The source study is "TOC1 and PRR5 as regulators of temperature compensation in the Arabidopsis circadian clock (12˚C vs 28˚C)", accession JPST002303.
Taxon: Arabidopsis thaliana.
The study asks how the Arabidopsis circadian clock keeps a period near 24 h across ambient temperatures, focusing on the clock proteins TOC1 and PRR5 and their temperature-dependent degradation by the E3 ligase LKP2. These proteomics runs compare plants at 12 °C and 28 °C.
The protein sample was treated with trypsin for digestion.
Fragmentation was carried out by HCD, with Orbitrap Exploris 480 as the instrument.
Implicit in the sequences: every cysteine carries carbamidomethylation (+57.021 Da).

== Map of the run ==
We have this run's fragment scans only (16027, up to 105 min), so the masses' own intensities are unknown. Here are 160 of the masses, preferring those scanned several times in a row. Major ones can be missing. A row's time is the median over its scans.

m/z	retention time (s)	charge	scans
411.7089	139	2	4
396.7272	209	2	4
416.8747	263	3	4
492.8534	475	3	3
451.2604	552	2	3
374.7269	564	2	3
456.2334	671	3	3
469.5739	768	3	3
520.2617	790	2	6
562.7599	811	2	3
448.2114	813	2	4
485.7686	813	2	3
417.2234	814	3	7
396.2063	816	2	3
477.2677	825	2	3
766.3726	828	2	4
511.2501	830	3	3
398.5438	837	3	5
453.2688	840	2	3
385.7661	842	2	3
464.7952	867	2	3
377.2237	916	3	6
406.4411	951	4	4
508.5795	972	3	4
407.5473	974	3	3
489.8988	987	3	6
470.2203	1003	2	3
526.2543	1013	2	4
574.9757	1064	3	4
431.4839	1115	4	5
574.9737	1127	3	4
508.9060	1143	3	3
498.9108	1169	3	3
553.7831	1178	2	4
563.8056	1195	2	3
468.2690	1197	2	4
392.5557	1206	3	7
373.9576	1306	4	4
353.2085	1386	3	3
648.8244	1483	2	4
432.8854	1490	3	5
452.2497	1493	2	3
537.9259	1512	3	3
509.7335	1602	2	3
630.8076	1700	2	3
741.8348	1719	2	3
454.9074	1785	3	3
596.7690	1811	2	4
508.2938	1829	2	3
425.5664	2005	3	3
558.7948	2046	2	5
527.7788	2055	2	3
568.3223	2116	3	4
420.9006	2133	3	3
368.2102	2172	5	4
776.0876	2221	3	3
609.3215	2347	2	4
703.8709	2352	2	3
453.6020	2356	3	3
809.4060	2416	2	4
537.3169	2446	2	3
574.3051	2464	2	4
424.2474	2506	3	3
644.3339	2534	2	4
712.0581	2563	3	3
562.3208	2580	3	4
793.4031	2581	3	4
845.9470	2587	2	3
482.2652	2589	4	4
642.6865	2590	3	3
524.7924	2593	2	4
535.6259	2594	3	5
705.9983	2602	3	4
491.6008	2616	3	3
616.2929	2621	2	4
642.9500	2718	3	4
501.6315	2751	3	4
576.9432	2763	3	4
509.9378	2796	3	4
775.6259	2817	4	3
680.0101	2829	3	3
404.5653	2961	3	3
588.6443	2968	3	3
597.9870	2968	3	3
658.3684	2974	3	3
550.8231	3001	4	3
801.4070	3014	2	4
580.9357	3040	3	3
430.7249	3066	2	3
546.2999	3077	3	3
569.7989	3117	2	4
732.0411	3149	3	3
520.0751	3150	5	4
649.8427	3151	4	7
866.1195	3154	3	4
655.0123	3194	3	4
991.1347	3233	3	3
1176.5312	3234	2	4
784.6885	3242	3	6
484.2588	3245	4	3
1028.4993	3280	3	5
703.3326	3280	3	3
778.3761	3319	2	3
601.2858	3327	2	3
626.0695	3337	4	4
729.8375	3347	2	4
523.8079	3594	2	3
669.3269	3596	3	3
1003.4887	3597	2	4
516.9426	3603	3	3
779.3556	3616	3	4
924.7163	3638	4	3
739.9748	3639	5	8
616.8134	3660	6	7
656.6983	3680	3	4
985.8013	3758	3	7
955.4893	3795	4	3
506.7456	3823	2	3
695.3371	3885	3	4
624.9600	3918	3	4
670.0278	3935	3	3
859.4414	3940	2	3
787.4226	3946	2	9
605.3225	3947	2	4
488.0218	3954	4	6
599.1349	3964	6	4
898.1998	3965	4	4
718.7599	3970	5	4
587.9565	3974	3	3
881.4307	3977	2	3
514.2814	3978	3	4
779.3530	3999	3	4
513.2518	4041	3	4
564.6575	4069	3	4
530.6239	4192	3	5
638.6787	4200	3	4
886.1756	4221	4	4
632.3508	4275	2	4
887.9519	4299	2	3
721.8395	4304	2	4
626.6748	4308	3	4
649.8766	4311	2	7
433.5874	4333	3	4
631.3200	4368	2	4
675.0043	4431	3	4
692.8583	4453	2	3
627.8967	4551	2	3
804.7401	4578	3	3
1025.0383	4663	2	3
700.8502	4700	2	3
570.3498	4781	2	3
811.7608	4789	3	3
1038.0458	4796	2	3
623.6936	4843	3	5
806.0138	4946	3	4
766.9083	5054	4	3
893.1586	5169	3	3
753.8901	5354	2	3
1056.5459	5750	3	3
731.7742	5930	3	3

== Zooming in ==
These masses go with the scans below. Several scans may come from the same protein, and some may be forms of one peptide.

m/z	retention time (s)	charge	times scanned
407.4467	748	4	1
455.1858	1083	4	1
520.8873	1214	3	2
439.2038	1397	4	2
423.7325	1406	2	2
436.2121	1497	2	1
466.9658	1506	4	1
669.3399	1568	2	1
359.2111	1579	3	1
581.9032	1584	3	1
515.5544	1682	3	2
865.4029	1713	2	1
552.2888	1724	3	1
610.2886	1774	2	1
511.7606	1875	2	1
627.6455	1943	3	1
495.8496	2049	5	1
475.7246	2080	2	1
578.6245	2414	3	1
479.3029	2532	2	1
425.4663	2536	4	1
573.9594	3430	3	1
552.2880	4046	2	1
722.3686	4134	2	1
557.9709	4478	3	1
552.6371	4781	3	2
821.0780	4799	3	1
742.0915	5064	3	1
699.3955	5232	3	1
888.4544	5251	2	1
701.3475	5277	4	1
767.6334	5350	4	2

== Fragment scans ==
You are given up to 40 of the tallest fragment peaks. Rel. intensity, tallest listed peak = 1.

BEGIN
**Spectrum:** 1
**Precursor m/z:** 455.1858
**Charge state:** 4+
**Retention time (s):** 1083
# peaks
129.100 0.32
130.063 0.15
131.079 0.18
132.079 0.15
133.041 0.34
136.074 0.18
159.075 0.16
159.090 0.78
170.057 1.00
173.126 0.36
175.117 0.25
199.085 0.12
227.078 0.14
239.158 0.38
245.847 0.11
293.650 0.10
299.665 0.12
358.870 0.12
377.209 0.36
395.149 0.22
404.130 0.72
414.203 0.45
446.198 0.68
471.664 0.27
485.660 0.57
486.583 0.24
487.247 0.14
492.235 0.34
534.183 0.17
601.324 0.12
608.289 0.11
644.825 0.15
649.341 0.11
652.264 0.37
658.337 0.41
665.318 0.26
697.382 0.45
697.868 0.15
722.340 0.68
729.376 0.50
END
Potential peptides:
- HCCPHDYPVCDTTR (confidence 0.90)
From: At1g09850 (XBCP3, Q0WVJ5)
Fragment annotation: 133.041 immonium C(cam); 136.074 immonium Y; 175.117 y1; 377.209 y3; 404.130 b6^2; 485.660 b7^2; 492.235 y4; 534.183 b8^2; 652.264 y5

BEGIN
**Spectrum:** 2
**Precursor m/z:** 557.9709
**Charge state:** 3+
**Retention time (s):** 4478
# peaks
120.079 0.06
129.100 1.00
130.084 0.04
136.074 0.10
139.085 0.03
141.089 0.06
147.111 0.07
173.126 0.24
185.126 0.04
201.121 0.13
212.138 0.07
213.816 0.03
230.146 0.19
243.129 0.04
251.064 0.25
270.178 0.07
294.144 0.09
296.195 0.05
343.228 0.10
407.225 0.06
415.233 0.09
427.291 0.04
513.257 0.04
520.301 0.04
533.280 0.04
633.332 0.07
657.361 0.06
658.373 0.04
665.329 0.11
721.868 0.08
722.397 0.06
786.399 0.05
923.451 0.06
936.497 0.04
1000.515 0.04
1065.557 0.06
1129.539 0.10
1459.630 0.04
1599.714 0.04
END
Potential peptides:
- TKLSIEDVEHLLM(+15.99)K (confidence 0.99)
From: 26S proteasome non-ATPase regulatory subunit 13 homolog A (RPN9A, Q8RWF0) (or a close relative)
Fragment annotation: 129.100 y1-H2O; 130.084 y1-NH3; 147.111 y1; 212.138 b2-H2O; 230.146 b2; 294.144 y2; 343.228 b3; 407.225 y3; 520.301 y4; 633.332 b11^2; 657.361 y5; 665.329 y11^2; 721.868 y12^2; 786.399 y6; 936.497 y8-CH4SO; 1129.539 y9

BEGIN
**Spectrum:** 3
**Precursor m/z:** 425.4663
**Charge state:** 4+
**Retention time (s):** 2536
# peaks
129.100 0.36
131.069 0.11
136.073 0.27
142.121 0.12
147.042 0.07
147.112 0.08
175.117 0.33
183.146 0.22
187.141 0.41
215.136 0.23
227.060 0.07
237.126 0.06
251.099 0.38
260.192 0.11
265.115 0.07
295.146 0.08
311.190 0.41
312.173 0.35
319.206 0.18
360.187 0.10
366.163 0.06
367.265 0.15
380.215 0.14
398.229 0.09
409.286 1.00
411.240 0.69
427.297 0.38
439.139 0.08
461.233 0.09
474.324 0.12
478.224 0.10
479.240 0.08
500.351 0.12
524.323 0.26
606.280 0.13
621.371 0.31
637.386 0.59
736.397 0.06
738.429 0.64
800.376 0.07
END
Potential peptides:
- DYKAQLEDDPIVHR (confidence 0.99)
From: 26S proteasome non-ATPase regulatory subunit 11 homolog (RPN6, Q9LP45)
Fragment annotation: 136.073 immonium Y; 175.117 y1; 251.099 a2; 295.146 y2-NH3; 311.190 y5^2; 312.173 y2; 360.187 b6^2; 411.240 y3; 478.224 b4; 524.323 y4; 606.280 b5; 621.371 y5; 736.397 y6
Probable second peptide in the scan: ITYTLIK, charge 2, m/z 426.27; its peaks: 147.112 y1; 215.136 b2; 260.192 y2; 474.324 y4; 479.240 b4; 637.386 y5; 738.429 y6

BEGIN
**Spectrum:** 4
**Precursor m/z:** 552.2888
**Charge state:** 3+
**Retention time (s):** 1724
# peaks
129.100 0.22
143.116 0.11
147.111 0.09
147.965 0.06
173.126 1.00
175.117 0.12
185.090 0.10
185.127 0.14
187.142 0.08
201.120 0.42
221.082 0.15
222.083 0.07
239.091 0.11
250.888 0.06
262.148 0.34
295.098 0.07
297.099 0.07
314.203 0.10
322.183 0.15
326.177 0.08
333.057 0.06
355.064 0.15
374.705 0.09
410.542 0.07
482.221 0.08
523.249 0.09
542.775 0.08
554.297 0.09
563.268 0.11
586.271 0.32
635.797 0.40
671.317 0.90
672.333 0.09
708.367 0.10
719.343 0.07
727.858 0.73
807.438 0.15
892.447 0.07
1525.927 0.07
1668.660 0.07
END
Potential peptides:
- SLLAVAHREDATESR (confidence 0.99)
From: Importin subunit beta-1 (KPNB1, Q9FJD4)
Fragment annotation: 173.126 a2; 175.117 y1; 185.127 internal-LA; 201.120 b2; 262.148 y2; 314.203 b3; 482.221 y8^2; 563.268 y5; 586.271 y10^2; 635.797 y11^2; 671.317 y12^2; 719.343 y13-NH3^2; 727.858 y13^2

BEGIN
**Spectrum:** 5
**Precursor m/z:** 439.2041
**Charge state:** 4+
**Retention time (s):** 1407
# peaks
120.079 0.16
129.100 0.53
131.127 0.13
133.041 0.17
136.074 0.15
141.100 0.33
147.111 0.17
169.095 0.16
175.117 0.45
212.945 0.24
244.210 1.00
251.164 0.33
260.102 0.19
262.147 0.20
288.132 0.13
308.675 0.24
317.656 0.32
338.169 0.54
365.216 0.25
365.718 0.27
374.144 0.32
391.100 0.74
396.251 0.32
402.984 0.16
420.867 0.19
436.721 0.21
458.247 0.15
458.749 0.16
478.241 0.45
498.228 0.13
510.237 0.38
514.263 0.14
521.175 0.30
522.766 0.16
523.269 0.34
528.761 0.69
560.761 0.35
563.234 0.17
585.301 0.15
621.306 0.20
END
Potential peptides:
- VCNM(+15.99)LTM(+15.99)QEFHRR (confidence 0.99)
From: Protochlorophyllide reductase B, chloroplastic (PORB, P21218) (or a close relative)
Fragment annotation: 120.079 immonium F; 133.041 immonium C(cam); 175.117 y1; 260.102 b2; 374.144 b3; 436.721 y6^2; 478.241 y7-CH4SO^2; 510.237 y7^2; 521.175 b4; 528.761 y8-CH4SO^2; 560.761 y8^2

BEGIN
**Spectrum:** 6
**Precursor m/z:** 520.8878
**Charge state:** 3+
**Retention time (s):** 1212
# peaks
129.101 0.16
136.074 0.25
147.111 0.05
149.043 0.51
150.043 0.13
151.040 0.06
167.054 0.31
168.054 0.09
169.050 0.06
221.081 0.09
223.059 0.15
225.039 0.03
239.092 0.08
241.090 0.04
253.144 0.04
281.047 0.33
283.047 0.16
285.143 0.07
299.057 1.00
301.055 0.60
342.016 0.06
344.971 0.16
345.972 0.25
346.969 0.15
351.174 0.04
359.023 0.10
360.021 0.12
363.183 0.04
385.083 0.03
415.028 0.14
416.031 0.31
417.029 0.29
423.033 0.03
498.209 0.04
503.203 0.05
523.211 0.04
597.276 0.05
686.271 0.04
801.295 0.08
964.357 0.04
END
Potential peptides:
- VNHM(+15.99)VYDYCTDK (confidence 0.90)
From: Probable xyloglucan endotransglucosylase/hydrolase protein 7 (XTH7, Q8LER3)
Fragment annotation: 129.101 y1-H2O; 136.074 immonium Y; 147.111 y1; 241.090 b4-NH3^2; 351.174 b3; 363.183 y3; 498.209 b4; 523.211 y4; 597.276 b5; 686.271 y5; 801.295 y6; 964.357 y7

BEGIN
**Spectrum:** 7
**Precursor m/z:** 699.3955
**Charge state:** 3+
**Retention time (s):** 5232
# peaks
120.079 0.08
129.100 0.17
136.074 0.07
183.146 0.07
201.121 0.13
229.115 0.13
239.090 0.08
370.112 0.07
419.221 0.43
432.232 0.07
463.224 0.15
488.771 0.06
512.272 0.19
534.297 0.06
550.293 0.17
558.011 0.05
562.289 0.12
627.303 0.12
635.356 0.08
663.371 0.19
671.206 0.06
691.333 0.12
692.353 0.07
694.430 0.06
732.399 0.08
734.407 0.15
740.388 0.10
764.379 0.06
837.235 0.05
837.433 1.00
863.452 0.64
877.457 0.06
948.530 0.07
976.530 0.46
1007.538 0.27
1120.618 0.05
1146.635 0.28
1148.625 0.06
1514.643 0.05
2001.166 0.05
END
Potential peptides:
- VEIAHIAELIGLPLDHVEK (confidence 0.99)
From: 26S proteasome non-ATPase regulatory subunit 11 homolog (RPN6, Q9LP45)
Fragment annotation: 129.100 y1-H2O; 201.121 a2; 229.115 b2; 419.221 y7^2; 432.232 b8^2; 463.224 internal-PLDH; 488.771 b9^2; 512.272 y4; 550.293 b5; 562.289 internal-PLDHV; 627.303 y5; 663.371 b6; 691.333 internal-PLDHVE; 734.407 b7; 740.388 y6; 837.433 y7; 863.452 b8; 976.530 b9; 1007.538 y9; 1120.618 y10; 1146.635 b11

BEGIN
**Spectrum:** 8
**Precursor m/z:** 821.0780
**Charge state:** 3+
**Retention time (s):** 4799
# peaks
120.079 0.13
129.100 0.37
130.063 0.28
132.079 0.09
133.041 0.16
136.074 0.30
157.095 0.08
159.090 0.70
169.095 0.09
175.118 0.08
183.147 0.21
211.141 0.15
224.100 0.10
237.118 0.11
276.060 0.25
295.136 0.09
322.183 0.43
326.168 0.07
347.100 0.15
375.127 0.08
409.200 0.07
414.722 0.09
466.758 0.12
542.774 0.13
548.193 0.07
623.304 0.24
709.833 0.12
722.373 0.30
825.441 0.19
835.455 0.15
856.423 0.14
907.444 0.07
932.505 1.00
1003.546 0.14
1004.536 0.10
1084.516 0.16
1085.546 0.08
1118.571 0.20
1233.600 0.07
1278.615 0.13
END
Potential peptides:
- AANGPM(+15.99)KGILDVCDAPLVSVDFR (confidence 0.99)
From: Glyceraldehyde-3-phosphate dehydrogenase GAPB, chloroplastic (GAPB, P25857)
Fragment annotation: 120.079 immonium F; 133.041 immonium C(cam); 169.095 internal-AP; 175.118 y1; 183.147 internal-PL-CO; 211.141 internal-PL; 276.060 internal-CD; 322.183 y2; 347.100 internal-CDA; 375.127 internal-DVC; 466.758 y8^2; 542.774 b11^2; 623.304 y5; 722.373 y6; 835.455 y7; 856.423 b9; 932.505 y8; 1003.546 y9; 1084.516 b11; 1118.571 y10; 1278.615 y11

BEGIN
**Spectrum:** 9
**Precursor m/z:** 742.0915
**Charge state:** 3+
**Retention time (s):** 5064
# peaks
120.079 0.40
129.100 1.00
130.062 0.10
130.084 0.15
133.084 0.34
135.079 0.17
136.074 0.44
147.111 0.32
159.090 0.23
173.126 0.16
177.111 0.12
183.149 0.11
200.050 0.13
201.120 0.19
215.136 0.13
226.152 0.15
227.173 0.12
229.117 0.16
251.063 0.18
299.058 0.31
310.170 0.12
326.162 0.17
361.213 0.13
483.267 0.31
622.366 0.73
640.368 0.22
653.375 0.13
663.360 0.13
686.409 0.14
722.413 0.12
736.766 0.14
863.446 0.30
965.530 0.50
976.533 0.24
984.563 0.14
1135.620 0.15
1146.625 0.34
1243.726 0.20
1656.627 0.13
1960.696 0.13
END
Against scan 7, the neutral mass is about 128.09 Da heavier. Recurring here: that scan's b2, b8 and b9. Moved by the same mass, divided by the ion's charge: scan 7's y4 to 640.368 (y5 here), y7 to 965.530 (y8 here), y7^2 to 483.267 (y8^2 here).
Potential peptides:
- VEIAHIAELIGLPLDHVEKK (confidence 0.90)
From: 26S proteasome non-ATPase regulatory subunit 11 homolog (RPN6, Q9LP45)
Fragment annotation: 129.100 y1-H2O; 130.084 y1-NH3; 147.111 y1; 201.120 a2; 229.117 b2; 483.267 y8^2; 640.368 y5; 863.446 b8; 965.530 y8; 976.533 b9

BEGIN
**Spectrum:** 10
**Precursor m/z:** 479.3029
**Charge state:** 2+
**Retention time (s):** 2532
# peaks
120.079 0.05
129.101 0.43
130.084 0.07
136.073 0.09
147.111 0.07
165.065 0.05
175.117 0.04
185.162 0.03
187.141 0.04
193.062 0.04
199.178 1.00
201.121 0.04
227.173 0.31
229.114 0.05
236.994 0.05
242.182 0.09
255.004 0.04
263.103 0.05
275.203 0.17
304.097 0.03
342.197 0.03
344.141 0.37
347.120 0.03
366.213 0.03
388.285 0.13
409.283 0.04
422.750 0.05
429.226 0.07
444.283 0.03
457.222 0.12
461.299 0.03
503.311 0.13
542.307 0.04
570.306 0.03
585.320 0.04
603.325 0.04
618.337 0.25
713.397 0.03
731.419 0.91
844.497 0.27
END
Potential peptides:
- LLLDDLKK (confidence 0.99)
From: Protochlorophyllide reductase B, chloroplastic (PORB, P21218) (or a close relative)
Fragment annotation: 129.101 y1-H2O; 130.084 y1-NH3; 147.111 y1; 199.178 a2; 201.121 internal-LD-CO; 227.173 b2; 229.114 internal-LD; 242.182 internal-LK; 275.203 y2; 342.197 internal-LLD; 344.141 internal-LDD; 366.213 y6^2; 388.285 y3; 422.750 y7^2; 457.222 internal-LLDD; 503.311 y4; 542.307 a5; 570.306 b5; 618.337 y5; 731.419 y6; 844.497 y7

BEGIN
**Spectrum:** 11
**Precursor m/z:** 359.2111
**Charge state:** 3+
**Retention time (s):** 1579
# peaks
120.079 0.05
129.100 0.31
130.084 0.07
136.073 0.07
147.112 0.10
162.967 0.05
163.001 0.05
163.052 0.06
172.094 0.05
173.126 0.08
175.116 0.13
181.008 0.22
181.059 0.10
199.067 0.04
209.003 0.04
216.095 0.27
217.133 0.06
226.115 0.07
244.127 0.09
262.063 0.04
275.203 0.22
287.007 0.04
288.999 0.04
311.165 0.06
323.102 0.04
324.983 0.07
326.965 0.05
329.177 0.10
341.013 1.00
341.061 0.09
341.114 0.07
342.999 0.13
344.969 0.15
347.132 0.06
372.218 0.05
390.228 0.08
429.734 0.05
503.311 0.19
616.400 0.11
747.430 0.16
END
Potential peptides:
- LSQMILDKK (confidence 0.99)
From: 26S proteasome non-ATPase regulatory subunit 11 homolog (RPN6, Q9LP45)
Fragment annotation: 129.100 y1-H2O; 130.084 y1-NH3; 147.112 y1; 173.126 a2; 275.203 y2; 311.165 b3-H2O; 329.177 b3; 347.132 internal-SQM; 372.218 y3-H2O; 390.228 y3; 429.734 y7-NH3^2; 503.311 y4; 747.430 y6

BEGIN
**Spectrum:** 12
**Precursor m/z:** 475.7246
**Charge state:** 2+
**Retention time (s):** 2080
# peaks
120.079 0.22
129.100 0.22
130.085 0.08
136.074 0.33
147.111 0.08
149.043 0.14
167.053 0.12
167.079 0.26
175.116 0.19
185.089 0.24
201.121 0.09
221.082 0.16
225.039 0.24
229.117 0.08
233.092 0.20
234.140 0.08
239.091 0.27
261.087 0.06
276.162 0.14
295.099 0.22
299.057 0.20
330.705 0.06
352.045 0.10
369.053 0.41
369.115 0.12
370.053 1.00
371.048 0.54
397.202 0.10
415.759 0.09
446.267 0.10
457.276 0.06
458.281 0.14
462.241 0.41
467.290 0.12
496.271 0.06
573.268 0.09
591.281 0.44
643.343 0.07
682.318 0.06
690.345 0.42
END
Potential peptides:
- EMVEWTR (confidence 0.99)
From: 26S proteasome non-ATPase regulatory subunit 11 homolog (RPN6, Q9LP45)
Fragment annotation: 175.116 y1; 233.092 a2; 261.087 b2; 276.162 y2; 462.241 y3; 573.268 y4-H2O; 591.281 y4; 690.345 y5

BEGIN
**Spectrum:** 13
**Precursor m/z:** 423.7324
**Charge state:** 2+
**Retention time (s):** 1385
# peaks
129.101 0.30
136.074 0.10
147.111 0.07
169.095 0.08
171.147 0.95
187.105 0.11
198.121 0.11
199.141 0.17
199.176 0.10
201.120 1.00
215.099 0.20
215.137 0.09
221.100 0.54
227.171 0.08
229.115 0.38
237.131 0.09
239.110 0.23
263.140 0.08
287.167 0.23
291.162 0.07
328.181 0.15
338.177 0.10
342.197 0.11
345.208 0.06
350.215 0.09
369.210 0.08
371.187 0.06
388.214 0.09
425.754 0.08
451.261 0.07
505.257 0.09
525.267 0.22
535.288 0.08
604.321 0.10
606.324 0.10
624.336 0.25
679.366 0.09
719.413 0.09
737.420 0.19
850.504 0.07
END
Potential peptides:
- EIVDVSGK (confidence 0.90)
From: hypothetical protein (At4g28480, A0A178V4Q1)
Fragment annotation: 129.101 y1-H2O; 147.111 y1; 187.105 y2-NH3; 215.137 a2; 291.162 y3; 342.197 b3; 505.257 y5; 604.321 y6

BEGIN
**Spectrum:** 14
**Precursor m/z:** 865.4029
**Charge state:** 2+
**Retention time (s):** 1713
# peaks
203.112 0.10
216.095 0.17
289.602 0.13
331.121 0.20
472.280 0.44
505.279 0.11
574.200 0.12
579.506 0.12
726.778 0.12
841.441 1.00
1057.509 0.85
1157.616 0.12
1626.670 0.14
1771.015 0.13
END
Potential peptides:
- SQDQDVSEPNSAPISR (confidence 0.90)
From: FIP1[V]-like protein (FIPS5, F4KDH9)
Fragment annotation: 216.095 b2; 331.121 b3; 472.280 y4; 574.200 b5; 841.441 y8; 1057.509 y10

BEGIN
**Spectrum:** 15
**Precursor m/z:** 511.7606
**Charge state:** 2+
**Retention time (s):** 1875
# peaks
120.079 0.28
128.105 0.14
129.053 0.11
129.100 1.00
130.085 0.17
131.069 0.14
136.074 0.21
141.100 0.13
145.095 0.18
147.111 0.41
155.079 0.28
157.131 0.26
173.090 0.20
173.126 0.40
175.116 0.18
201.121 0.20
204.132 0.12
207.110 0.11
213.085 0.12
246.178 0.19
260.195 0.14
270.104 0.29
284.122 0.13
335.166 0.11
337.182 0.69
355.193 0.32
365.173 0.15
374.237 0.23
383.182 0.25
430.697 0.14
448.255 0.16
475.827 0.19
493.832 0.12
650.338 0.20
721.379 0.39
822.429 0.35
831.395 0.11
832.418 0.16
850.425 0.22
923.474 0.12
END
Potential peptides:
- ATEAFENLK (confidence 0.99)
From: PROP1-like PPR domain-containing protein (At1g19520, A0A654ECT9)
Fragment annotation: 120.079 immonium F; 129.100 y1-H2O; 130.085 y1-NH3; 145.095 a2; 147.111 y1; 155.079 b2-H2O; 173.090 b2; 260.195 y2; 284.122 b3-H2O; 374.237 y3; 650.338 y5; 721.379 y6; 832.418 y7-H2O; 850.425 y7

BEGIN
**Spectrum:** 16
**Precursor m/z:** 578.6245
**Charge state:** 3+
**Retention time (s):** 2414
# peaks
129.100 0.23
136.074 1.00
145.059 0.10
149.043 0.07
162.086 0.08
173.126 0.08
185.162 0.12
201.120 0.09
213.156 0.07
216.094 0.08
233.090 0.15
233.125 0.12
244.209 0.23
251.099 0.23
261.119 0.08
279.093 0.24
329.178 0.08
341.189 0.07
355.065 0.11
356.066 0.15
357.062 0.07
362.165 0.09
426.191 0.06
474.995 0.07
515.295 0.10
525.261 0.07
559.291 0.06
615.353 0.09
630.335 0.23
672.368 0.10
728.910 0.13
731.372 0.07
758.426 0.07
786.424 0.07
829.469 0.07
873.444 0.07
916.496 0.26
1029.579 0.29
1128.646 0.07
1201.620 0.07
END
Potential peptides:
- SGQPYTVQTNVFAHGK (confidence 0.75)
- SGQPYSVQTNIFAHGK (confidence 0.10)
From: Probable xyloglucan endotransglucosylase/hydrolase protein 7 (XTH7, Q8LER3), if the peptide is right
Fragment annotation (top candidate): 129.100 y1-H2O; 136.074 immonium Y; 145.059 b2; 329.178 internal-TVQ; 341.189 y3; 362.165 internal-PYT; 559.291 y5; 731.372 y13^2; 873.444 y8; 1201.620 y11

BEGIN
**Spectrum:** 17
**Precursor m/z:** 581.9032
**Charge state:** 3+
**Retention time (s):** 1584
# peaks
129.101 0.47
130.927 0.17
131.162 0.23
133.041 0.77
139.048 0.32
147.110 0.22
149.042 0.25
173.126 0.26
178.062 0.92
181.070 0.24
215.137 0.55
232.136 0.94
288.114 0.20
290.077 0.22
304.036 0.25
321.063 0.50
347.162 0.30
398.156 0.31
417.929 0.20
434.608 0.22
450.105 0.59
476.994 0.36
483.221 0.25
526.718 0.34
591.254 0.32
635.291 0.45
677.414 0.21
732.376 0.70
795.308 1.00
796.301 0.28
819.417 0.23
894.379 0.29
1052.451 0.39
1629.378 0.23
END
Potential peptides:
- CCEIESAVCCKDGR (confidence 0.99)
From: At1g09850 (XBCP3, Q0WVJ5)
Fragment annotation: 133.041 a1; 232.136 y2; 288.114 internal-ESA; 290.077 internal-CE; 321.063 b2; 347.162 y3; 398.156 y6^2; 450.105 b3; 483.221 y8^2; 526.718 y9^2; 591.254 y10^2; 635.291 y5; 795.308 y6; 894.379 y7; 1052.451 y9

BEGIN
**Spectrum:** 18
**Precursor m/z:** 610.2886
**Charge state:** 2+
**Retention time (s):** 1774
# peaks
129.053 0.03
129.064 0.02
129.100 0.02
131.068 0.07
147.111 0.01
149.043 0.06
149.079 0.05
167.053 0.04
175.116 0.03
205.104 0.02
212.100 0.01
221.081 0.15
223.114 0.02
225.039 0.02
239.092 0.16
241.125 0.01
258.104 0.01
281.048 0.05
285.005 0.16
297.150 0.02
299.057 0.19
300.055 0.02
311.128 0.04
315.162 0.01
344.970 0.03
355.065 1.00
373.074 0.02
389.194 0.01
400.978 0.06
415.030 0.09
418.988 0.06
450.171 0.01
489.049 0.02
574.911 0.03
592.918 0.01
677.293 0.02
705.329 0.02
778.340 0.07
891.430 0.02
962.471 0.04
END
Potential peptides:
- EQAITNLCDR (confidence 0.90)
From: 26S proteasome non-ATPase regulatory subunit 11 homolog (RPN6, Q9LP45)
Fragment annotation: 175.116 y1; 258.104 b2; 311.128 b3-H2O; 450.171 y3; 677.293 y5; 778.340 y6; 891.430 y7; 962.471 y8

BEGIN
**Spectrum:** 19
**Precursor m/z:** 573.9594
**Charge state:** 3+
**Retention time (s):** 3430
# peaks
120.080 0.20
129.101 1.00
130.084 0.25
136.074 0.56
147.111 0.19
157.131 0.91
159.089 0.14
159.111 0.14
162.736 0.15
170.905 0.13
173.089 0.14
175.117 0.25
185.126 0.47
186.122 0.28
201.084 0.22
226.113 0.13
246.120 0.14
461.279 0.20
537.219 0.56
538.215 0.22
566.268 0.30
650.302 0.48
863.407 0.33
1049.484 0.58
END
Potential peptides:
- ALAETGKWNVIMACR (confidence 0.90)
From: Protochlorophyllide reductase B, chloroplastic (PORB, P21218)
Fragment annotation: 157.131 a2; 159.089 immonium W; 173.089 internal-AE-CO; 175.117 y1; 185.126 b2; 186.122 internal-GK; 201.084 internal-AE; 537.219 y4; 650.302 y5; 863.407 y7; 1049.484 y8

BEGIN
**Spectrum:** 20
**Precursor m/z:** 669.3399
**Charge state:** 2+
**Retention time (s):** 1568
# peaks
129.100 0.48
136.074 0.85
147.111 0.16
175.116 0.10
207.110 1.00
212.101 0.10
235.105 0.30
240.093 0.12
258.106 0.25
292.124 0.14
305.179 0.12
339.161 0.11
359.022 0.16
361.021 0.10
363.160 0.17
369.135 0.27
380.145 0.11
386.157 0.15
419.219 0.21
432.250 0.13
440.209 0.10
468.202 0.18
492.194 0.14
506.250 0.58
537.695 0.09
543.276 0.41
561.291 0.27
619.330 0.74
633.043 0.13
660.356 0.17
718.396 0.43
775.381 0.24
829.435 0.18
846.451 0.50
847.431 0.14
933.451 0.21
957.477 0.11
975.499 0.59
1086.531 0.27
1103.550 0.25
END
Potential peptides:
- AYQEQVLSNSAK (confidence 0.99)
From: Serine hydroxymethyltransferase 1, mitochondrial (SHM1, Q9SZJ5)
Fragment annotation: 129.100 y1-H2O; 136.074 immonium Y; 147.111 y1; 207.110 a2; 235.105 b2; 240.093 internal-QE-H2O; 258.106 internal-QE; 292.124 internal-YQ; 305.179 y3; 363.160 b3; 419.219 y4; 492.194 b4; 506.250 y5; 543.276 y10-H2O^2; 619.330 y6; 718.396 y7; 829.435 y8-NH3; 846.451 y8; 957.477 y9-H2O; 975.499 y9; 1086.531 y10-NH3; 1103.550 y10

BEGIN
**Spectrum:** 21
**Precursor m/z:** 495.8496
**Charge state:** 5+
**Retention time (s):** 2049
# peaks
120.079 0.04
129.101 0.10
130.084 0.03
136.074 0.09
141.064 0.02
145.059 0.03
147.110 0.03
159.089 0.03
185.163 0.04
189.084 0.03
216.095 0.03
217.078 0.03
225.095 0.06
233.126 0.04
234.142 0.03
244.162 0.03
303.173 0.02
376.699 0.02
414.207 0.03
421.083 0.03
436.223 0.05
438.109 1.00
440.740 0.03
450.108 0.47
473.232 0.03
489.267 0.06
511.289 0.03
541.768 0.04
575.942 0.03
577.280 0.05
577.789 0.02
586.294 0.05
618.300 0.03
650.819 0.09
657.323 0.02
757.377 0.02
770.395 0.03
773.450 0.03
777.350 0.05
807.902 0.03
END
Potential peptides:
- SGQPYTVQTNVFAHGKGDREQR (confidence 0.90)
From: Probable xyloglucan endotransglucosylase/hydrolase protein 7 (XTH7, Q8LER3)
Fragment annotation: 120.079 immonium F; 136.074 immonium Y; 145.059 b2; 303.173 y2; 414.207 y3-H2O; 541.768 y9^2; 650.819 y11^2; 757.377 y13^2; 807.902 y14^2

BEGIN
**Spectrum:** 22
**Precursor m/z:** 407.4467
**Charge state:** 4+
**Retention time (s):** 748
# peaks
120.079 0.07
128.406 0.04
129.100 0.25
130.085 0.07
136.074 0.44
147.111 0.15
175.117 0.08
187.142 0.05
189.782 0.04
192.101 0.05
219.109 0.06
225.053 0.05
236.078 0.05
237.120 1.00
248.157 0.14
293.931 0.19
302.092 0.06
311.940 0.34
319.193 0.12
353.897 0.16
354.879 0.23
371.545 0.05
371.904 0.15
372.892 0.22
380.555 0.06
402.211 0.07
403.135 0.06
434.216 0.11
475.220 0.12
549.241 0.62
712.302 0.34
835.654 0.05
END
Potential peptides: no confident match

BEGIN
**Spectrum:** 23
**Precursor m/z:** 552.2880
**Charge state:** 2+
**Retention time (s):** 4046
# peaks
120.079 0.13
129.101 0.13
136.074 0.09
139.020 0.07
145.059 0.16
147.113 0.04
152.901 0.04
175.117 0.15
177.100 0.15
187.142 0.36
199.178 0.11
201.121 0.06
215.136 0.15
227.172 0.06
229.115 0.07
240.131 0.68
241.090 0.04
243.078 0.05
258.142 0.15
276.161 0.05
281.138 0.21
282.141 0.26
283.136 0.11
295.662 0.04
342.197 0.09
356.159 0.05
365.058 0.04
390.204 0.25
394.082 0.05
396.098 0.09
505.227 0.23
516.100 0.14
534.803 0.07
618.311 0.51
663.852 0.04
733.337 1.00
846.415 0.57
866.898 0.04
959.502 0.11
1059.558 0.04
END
Potential peptides:
- KELDLDQDK (confidence 0.90)
From: Uncharacterized protein (At2g28120, A0A178VZ10)
Fragment annotation: 147.113 y1; 240.131 b2-H2O; 258.142 b2; 390.204 y3; 505.227 y4; 618.311 y5; 733.337 y6; 846.415 y7

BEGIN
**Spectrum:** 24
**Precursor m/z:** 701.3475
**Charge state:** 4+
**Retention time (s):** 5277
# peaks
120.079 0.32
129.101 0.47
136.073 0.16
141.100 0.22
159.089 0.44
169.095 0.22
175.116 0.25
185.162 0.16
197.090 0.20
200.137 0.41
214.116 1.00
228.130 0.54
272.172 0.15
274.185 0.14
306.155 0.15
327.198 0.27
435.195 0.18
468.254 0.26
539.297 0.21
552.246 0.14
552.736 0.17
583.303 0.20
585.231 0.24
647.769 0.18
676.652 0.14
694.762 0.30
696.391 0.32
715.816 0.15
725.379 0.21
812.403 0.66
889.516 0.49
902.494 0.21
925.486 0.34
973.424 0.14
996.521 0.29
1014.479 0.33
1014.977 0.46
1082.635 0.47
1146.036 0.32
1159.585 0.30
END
Potential peptides:
- VNLWFDPSRDFHEYAISWNHLR (confidence 0.90)
From: Probable xyloglucan endotransglucosylase/hydrolase protein 7 (XTH7, Q8LER3)
Fragment annotation: 120.079 immonium F; 136.073 immonium Y; 159.089 immonium W; 175.116 y1; 197.090 b2-NH3; 200.137 internal-NL-CO; 214.116 b2; 228.130 internal-NL; 327.198 b3; 539.297 y4; 676.652 y16^3; 725.379 y5; 812.403 y6; 925.486 y7; 996.521 y8; 1014.479 y16^2; 1014.977 y16^2 iso1; 1159.585 y9

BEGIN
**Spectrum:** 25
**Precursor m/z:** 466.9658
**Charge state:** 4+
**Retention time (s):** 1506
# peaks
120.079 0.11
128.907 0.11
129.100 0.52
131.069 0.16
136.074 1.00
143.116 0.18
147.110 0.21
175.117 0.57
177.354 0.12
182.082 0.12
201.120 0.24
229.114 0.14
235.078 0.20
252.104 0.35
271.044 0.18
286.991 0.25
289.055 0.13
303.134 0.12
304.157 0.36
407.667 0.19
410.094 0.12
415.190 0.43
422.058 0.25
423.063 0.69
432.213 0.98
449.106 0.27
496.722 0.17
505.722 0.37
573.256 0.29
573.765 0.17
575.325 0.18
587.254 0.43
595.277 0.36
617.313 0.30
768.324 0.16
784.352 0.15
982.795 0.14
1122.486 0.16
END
Potential peptides:
- NHGIDTEKDYPYQER (confidence 0.99)
From: At1g09850 (XBCP3, Q0WVJ5)
Fragment annotation: 136.074 immonium Y; 175.117 y1; 201.120 internal-ID-CO; 229.114 internal-ID; 235.078 b2-NH3; 252.104 b2; 304.157 y2; 415.190 y3-NH3; 432.213 y3; 496.722 b9-H2O^2; 505.722 b9^2; 587.254 b10^2; 595.277 y4

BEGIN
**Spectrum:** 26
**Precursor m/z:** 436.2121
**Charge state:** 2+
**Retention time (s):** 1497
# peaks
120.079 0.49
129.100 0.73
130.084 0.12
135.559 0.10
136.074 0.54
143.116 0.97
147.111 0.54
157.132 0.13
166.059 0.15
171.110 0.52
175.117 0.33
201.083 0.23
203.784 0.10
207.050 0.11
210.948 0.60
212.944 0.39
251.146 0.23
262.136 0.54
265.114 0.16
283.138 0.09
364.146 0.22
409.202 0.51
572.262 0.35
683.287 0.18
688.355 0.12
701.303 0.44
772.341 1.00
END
Potential peptides:
- VAEYFDK (confidence 0.99)
From: Serine hydroxymethyltransferase 1, mitochondrial (SHM1, Q9SZJ5)
Fragment annotation: 120.079 immonium F; 129.100 y1-H2O; 130.084 y1-NH3; 136.074 immonium Y; 143.116 a2; 147.111 y1; 171.110 b2; 201.083 internal-AE; 262.136 y2; 364.146 internal-AEY; 409.202 y3; 572.262 y4; 683.287 y5-H2O; 701.303 y5; 772.341 y6

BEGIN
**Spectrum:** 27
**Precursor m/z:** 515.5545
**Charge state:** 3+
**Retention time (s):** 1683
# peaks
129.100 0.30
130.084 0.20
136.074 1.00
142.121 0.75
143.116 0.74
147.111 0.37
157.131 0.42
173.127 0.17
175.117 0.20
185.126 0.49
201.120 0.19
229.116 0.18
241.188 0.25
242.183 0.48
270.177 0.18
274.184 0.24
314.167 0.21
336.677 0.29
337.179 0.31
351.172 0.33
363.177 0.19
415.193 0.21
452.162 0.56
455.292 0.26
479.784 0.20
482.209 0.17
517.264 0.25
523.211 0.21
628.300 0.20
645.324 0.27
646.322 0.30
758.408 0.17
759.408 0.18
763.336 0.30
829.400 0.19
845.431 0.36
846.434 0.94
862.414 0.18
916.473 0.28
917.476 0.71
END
Relative to scan 6, the neutral mass is about 16.00 Da lighter. Shared peaks include scan 6's b3, y1 and y4. Shifted by that mass: scan 6's b4 to 482.209.
Potential peptides:
- VNHMVYDYCTDK (confidence 0.90)
From: Probable xyloglucan endotransglucosylase/hydrolase protein 7 (XTH7, Q8LER3)
Fragment annotation: 130.084 y1-NH3; 136.074 immonium Y; 147.111 y1; 351.172 b3; 482.209 b4; 523.211 y4

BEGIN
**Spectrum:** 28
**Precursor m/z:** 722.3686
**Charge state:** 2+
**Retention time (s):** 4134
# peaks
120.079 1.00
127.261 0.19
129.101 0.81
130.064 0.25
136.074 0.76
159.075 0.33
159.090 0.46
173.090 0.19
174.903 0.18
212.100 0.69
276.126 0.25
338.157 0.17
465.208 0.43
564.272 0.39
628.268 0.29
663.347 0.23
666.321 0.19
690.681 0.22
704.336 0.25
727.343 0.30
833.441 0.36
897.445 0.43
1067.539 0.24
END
Potential peptides:
- ASAFGLGLVYGNM(+15.99)K (confidence 0.90)
From: Uncharacterized protein F8M21_210 (F8M21_210, Q9LXF0)
Fragment annotation: 120.079 immonium F; 129.101 y1-H2O; 136.074 immonium Y; 159.075 b2; 212.100 b3-H2O; 465.208 y4; 564.272 y5-CH4SO; 628.268 y5; 727.343 y6; 833.441 y8-CH4SO; 897.445 y8; 1067.539 y10

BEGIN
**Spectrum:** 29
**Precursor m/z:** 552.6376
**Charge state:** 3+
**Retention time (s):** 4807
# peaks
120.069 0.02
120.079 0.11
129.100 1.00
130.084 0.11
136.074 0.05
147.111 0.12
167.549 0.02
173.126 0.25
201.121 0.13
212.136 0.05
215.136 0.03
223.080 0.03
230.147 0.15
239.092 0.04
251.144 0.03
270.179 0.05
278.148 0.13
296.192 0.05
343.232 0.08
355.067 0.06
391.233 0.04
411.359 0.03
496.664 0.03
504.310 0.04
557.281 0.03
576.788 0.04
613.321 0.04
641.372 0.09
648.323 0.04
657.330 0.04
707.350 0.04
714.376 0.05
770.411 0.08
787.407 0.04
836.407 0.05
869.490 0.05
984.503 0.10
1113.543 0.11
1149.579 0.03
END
Against scan 2, the neutral mass is about 16.00 Da lighter. Shared peaks include scan 2's b2, b3 and y1. Moved by the same mass: that scan's y2 to 278.148, y3 to 391.233, y4 to 504.310, y5 to 641.372, y6 to 770.411.
Potential peptides:
- TKLSIEDVEHLLMK (confidence 0.99)
From: 26S proteasome non-ATPase regulatory subunit 13 homolog A (RPN9A, Q8RWF0) (or a close relative)
Fragment annotation: 129.100 y1-H2O; 130.084 y1-NH3; 147.111 y1; 212.136 b2-H2O; 230.147 b2; 278.148 y2; 343.232 b3; 391.233 y3; 504.310 y4; 557.281 y9^2; 576.788 b10^2; 641.372 y5; 648.323 y11-H2O^2; 657.330 y11^2; 770.411 y6; 787.407 b7; 869.490 y7; 984.503 y8; 1113.543 y9

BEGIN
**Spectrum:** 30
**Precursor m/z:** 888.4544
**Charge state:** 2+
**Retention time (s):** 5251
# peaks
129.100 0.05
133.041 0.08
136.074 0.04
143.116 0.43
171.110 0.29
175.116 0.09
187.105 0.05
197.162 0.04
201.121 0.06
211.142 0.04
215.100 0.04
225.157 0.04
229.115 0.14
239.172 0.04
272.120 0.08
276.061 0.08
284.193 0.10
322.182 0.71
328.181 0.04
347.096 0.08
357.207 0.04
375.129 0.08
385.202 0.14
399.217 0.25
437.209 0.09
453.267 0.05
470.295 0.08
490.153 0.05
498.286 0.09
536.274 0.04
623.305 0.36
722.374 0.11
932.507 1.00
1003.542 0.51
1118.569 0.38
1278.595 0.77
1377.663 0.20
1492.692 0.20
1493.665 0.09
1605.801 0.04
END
Compared with scan 8, the neutral mass is about 685.32 Da lighter. Recurring here: scan 8's y1, y2, y5, y6, y8, y9, y10 and y11. Shifted by that mass: that scan's b9 to 171.110 (b2 here).
Potential peptides:
- GILDVCDAPLVSVDFR (confidence 0.99)
From: Glyceraldehyde-3-phosphate dehydrogenase GAPB, chloroplastic (GAPB, P25857)
Fragment annotation: 133.041 immonium C(cam); 143.116 a2; 171.110 b2; 175.116 y1; 187.105 internal-VS; 201.121 internal-LD-CO; 211.142 internal-PL; 215.100 internal-DV; 229.115 internal-LD; 276.061 internal-CD; 284.193 b3; 322.182 y2; 328.181 internal-LDV; 347.096 internal-CDA; 375.129 internal-DVC; 399.217 b4; 437.209 y3; 490.153 internal-DVCD; 498.286 b5; 536.274 y4; 623.305 y5; 722.374 y6; 932.507 y8; 1003.542 y9; 1118.569 y10; 1278.595 y11; 1377.663 y12; 1492.692 y13

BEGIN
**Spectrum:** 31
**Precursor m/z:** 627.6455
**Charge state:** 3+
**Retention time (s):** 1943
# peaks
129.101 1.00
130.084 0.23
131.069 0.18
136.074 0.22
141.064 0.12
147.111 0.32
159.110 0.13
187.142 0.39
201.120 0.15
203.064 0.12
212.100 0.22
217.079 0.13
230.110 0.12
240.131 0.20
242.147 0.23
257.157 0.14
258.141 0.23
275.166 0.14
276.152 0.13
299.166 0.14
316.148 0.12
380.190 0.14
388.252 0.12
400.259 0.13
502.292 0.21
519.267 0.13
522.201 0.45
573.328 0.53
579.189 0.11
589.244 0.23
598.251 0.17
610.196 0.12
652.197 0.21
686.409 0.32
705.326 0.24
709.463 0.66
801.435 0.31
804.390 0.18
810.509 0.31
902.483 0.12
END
Potential peptides:
- ADKKEYDETDLANIQK (confidence 0.99)
From: F9L1.21 protein (At1g15270, Q9XI42)
Fragment annotation: 129.101 y1-H2O; 130.084 y1-NH3; 136.074 immonium Y; 147.111 y1; 257.157 y2-H2O; 258.141 y2-NH3; 275.166 y2; 299.166 internal-LAN; 388.252 y3; 502.292 y4; 573.328 y5; 589.244 b10-H2O^2; 598.251 b10^2; 686.409 y6; 801.435 y7; 902.483 y8

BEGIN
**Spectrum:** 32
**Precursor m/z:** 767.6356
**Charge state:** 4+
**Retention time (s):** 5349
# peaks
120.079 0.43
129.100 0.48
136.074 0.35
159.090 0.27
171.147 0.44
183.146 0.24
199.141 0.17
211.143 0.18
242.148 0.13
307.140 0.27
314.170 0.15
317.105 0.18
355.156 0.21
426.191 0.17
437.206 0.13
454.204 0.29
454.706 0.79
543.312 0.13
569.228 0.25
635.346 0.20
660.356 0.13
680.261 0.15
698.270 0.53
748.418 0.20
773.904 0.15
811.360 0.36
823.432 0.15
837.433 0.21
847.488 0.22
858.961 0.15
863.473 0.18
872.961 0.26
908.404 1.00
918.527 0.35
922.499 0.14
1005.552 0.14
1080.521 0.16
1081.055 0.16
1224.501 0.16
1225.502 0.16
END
Potential peptides:
- VVDLAHLVASKWPGAEAVGSGDPLEDFCK (confidence 0.90)
From: Glyceraldehyde-3-phosphate dehydrogenase GAPB, chloroplastic (GAPB, P25857)
Fragment annotation: 120.079 immonium F; 129.100 y1-H2O; 159.090 immonium W; 171.147 a2; 183.146 internal-PL-CO; 199.141 b2; 211.143 internal-PL; 307.140 y2; 314.170 b3; 317.105 internal-GSGD; 355.156 internal-PGAE; 426.191 internal-PGAEA; 437.206 internal-DLAH; 454.204 y3; 454.706 y7^2; 569.228 y4; 635.346 b6; 660.356 b12^2; 680.261 y5-H2O; 698.270 y5; 748.418 b7; 811.360 y6; 837.433 b16^2; 847.488 b8; 872.961 b17^2; 908.404 y7; 918.527 b9; 922.499 b18^2; 1005.552 b10; 1224.501 y11; 1225.502 y11 iso1

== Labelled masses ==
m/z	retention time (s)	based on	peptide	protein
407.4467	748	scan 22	unassigned	-
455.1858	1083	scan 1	HCCPHDYPVCDTTR	XBCP3
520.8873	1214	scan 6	VNHM(+15.99)VYDYCTDK	XTH7
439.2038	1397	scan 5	VCNM(+15.99)LTM(+15.99)QEFHRR	PORB (or a close relative)
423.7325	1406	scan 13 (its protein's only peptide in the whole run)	EIVDVSGK	hypothetical protein (A0A178V4Q1) (rests on one peptide)
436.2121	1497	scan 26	VAEYFDK	SHM1
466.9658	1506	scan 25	NHGIDTEKDYPYQER	XBCP3
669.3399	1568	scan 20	AYQEQVLSNSAK	SHM1
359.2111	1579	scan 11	LSQMILDKK	RPN6
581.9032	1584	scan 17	CCEIESAVCCKDGR	XBCP3
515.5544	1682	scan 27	VNHMVYDYCTDK	XTH7
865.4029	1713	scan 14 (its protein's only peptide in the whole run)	SQDQDVSEPNSAPISR	FIPS5 (rests on one peptide)
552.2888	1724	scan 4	SLLAVAHREDATESR	KPNB1
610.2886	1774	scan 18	EQAITNLCDR	RPN6
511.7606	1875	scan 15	ATEAFENLK	PROP1-like PPR domain-containing protein (A0A654ECT9)
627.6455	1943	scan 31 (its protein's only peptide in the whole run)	ADKKEYDETDLANIQK	F9L1.21 protein (Q9XI42) (rests on one peptide)
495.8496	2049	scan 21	SGQPYTVQTNVFAHGKGDREQR	XTH7
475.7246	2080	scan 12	EMVEWTR	RPN6
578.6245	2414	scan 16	SGQPYTVQTNVFAHGK (uncertain)	XTH7, if the peptide is right
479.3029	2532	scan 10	LLLDDLKK	PORB (or a close relative)
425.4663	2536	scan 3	DYKAQLEDDPIVHR	RPN6
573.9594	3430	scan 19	ALAETGKWNVIMACR	PORB
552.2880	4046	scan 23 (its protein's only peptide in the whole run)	KELDLDQDK	Uncharacterized protein (A0A178VZ10) (rests on one peptide)
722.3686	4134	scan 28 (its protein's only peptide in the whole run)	ASAFGLGLVYGNM(+15.99)K	Uncharacterized protein F8M21_210 (Q9LXF0) (rests on one peptide)
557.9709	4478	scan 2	TKLSIEDVEHLLM(+15.99)K	RPN9A (or a close relative)
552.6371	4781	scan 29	TKLSIEDVEHLLMK	RPN9A (or a close relative)
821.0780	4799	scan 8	AANGPM(+15.99)KGILDVCDAPLVSVDFR	GAPB
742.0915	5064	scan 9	VEIAHIAELIGLPLDHVEKK	RPN6
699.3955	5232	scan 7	VEIAHIAELIGLPLDHVEK	RPN6
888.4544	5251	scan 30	GILDVCDAPLVSVDFR	GAPB
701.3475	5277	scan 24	VNLWFDPSRDFHEYAISWNHLR	XTH7
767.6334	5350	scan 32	VVDLAHLVASKWPGAEAVGSGDPLEDFCK	GAPB

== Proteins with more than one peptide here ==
- Scans 1, 17 and 25: 3 peptides of At1g09850 (XBCP3, Q0WVJ5). These scans cover residues 196-210 and 377-404 of its 437 residues.
- Scans 3, 7, 9, 11, 12 and 18: 6 peptides of 26S proteasome non-ATPase regulatory subunit 11 homolog (RPN6, Q9LP45). These scans cover residues 44-53, 109-115, 304-317 and 341-369 of its 419 residues.
- Scans 5, 10 and 19: 3 peptides of Protochlorophyllide reductase B, chloroplastic (PORB, P21218). These scans cover residues 107-121, 208-215 and 281-293 of its 401 residues. 2 of the peptides could also come from a close relative.
- Scans 6, 21, 24 and 27: 3 peptides of Probable xyloglucan endotransglucosylase/hydrolase protein 7 (XTH7, Q8LER3). These scans cover residues 119-162 and 268-279 of its 293 residues. Scan 16 may belong here too.
- Scans 8, 30 and 32: 3 peptides of Glyceraldehyde-3-phosphate dehydrogenase GAPB, chloroplastic (GAPB, P25857). These scans cover residues 348-370 and 407-435 of its 447 residues.
- Scans 20 and 26: 2 peptides of Serine hydroxymethyltransferase 1, mitochondrial (SHM1, Q9SZJ5). These scans cover residues 354-365 and 449-455 of its 517 residues.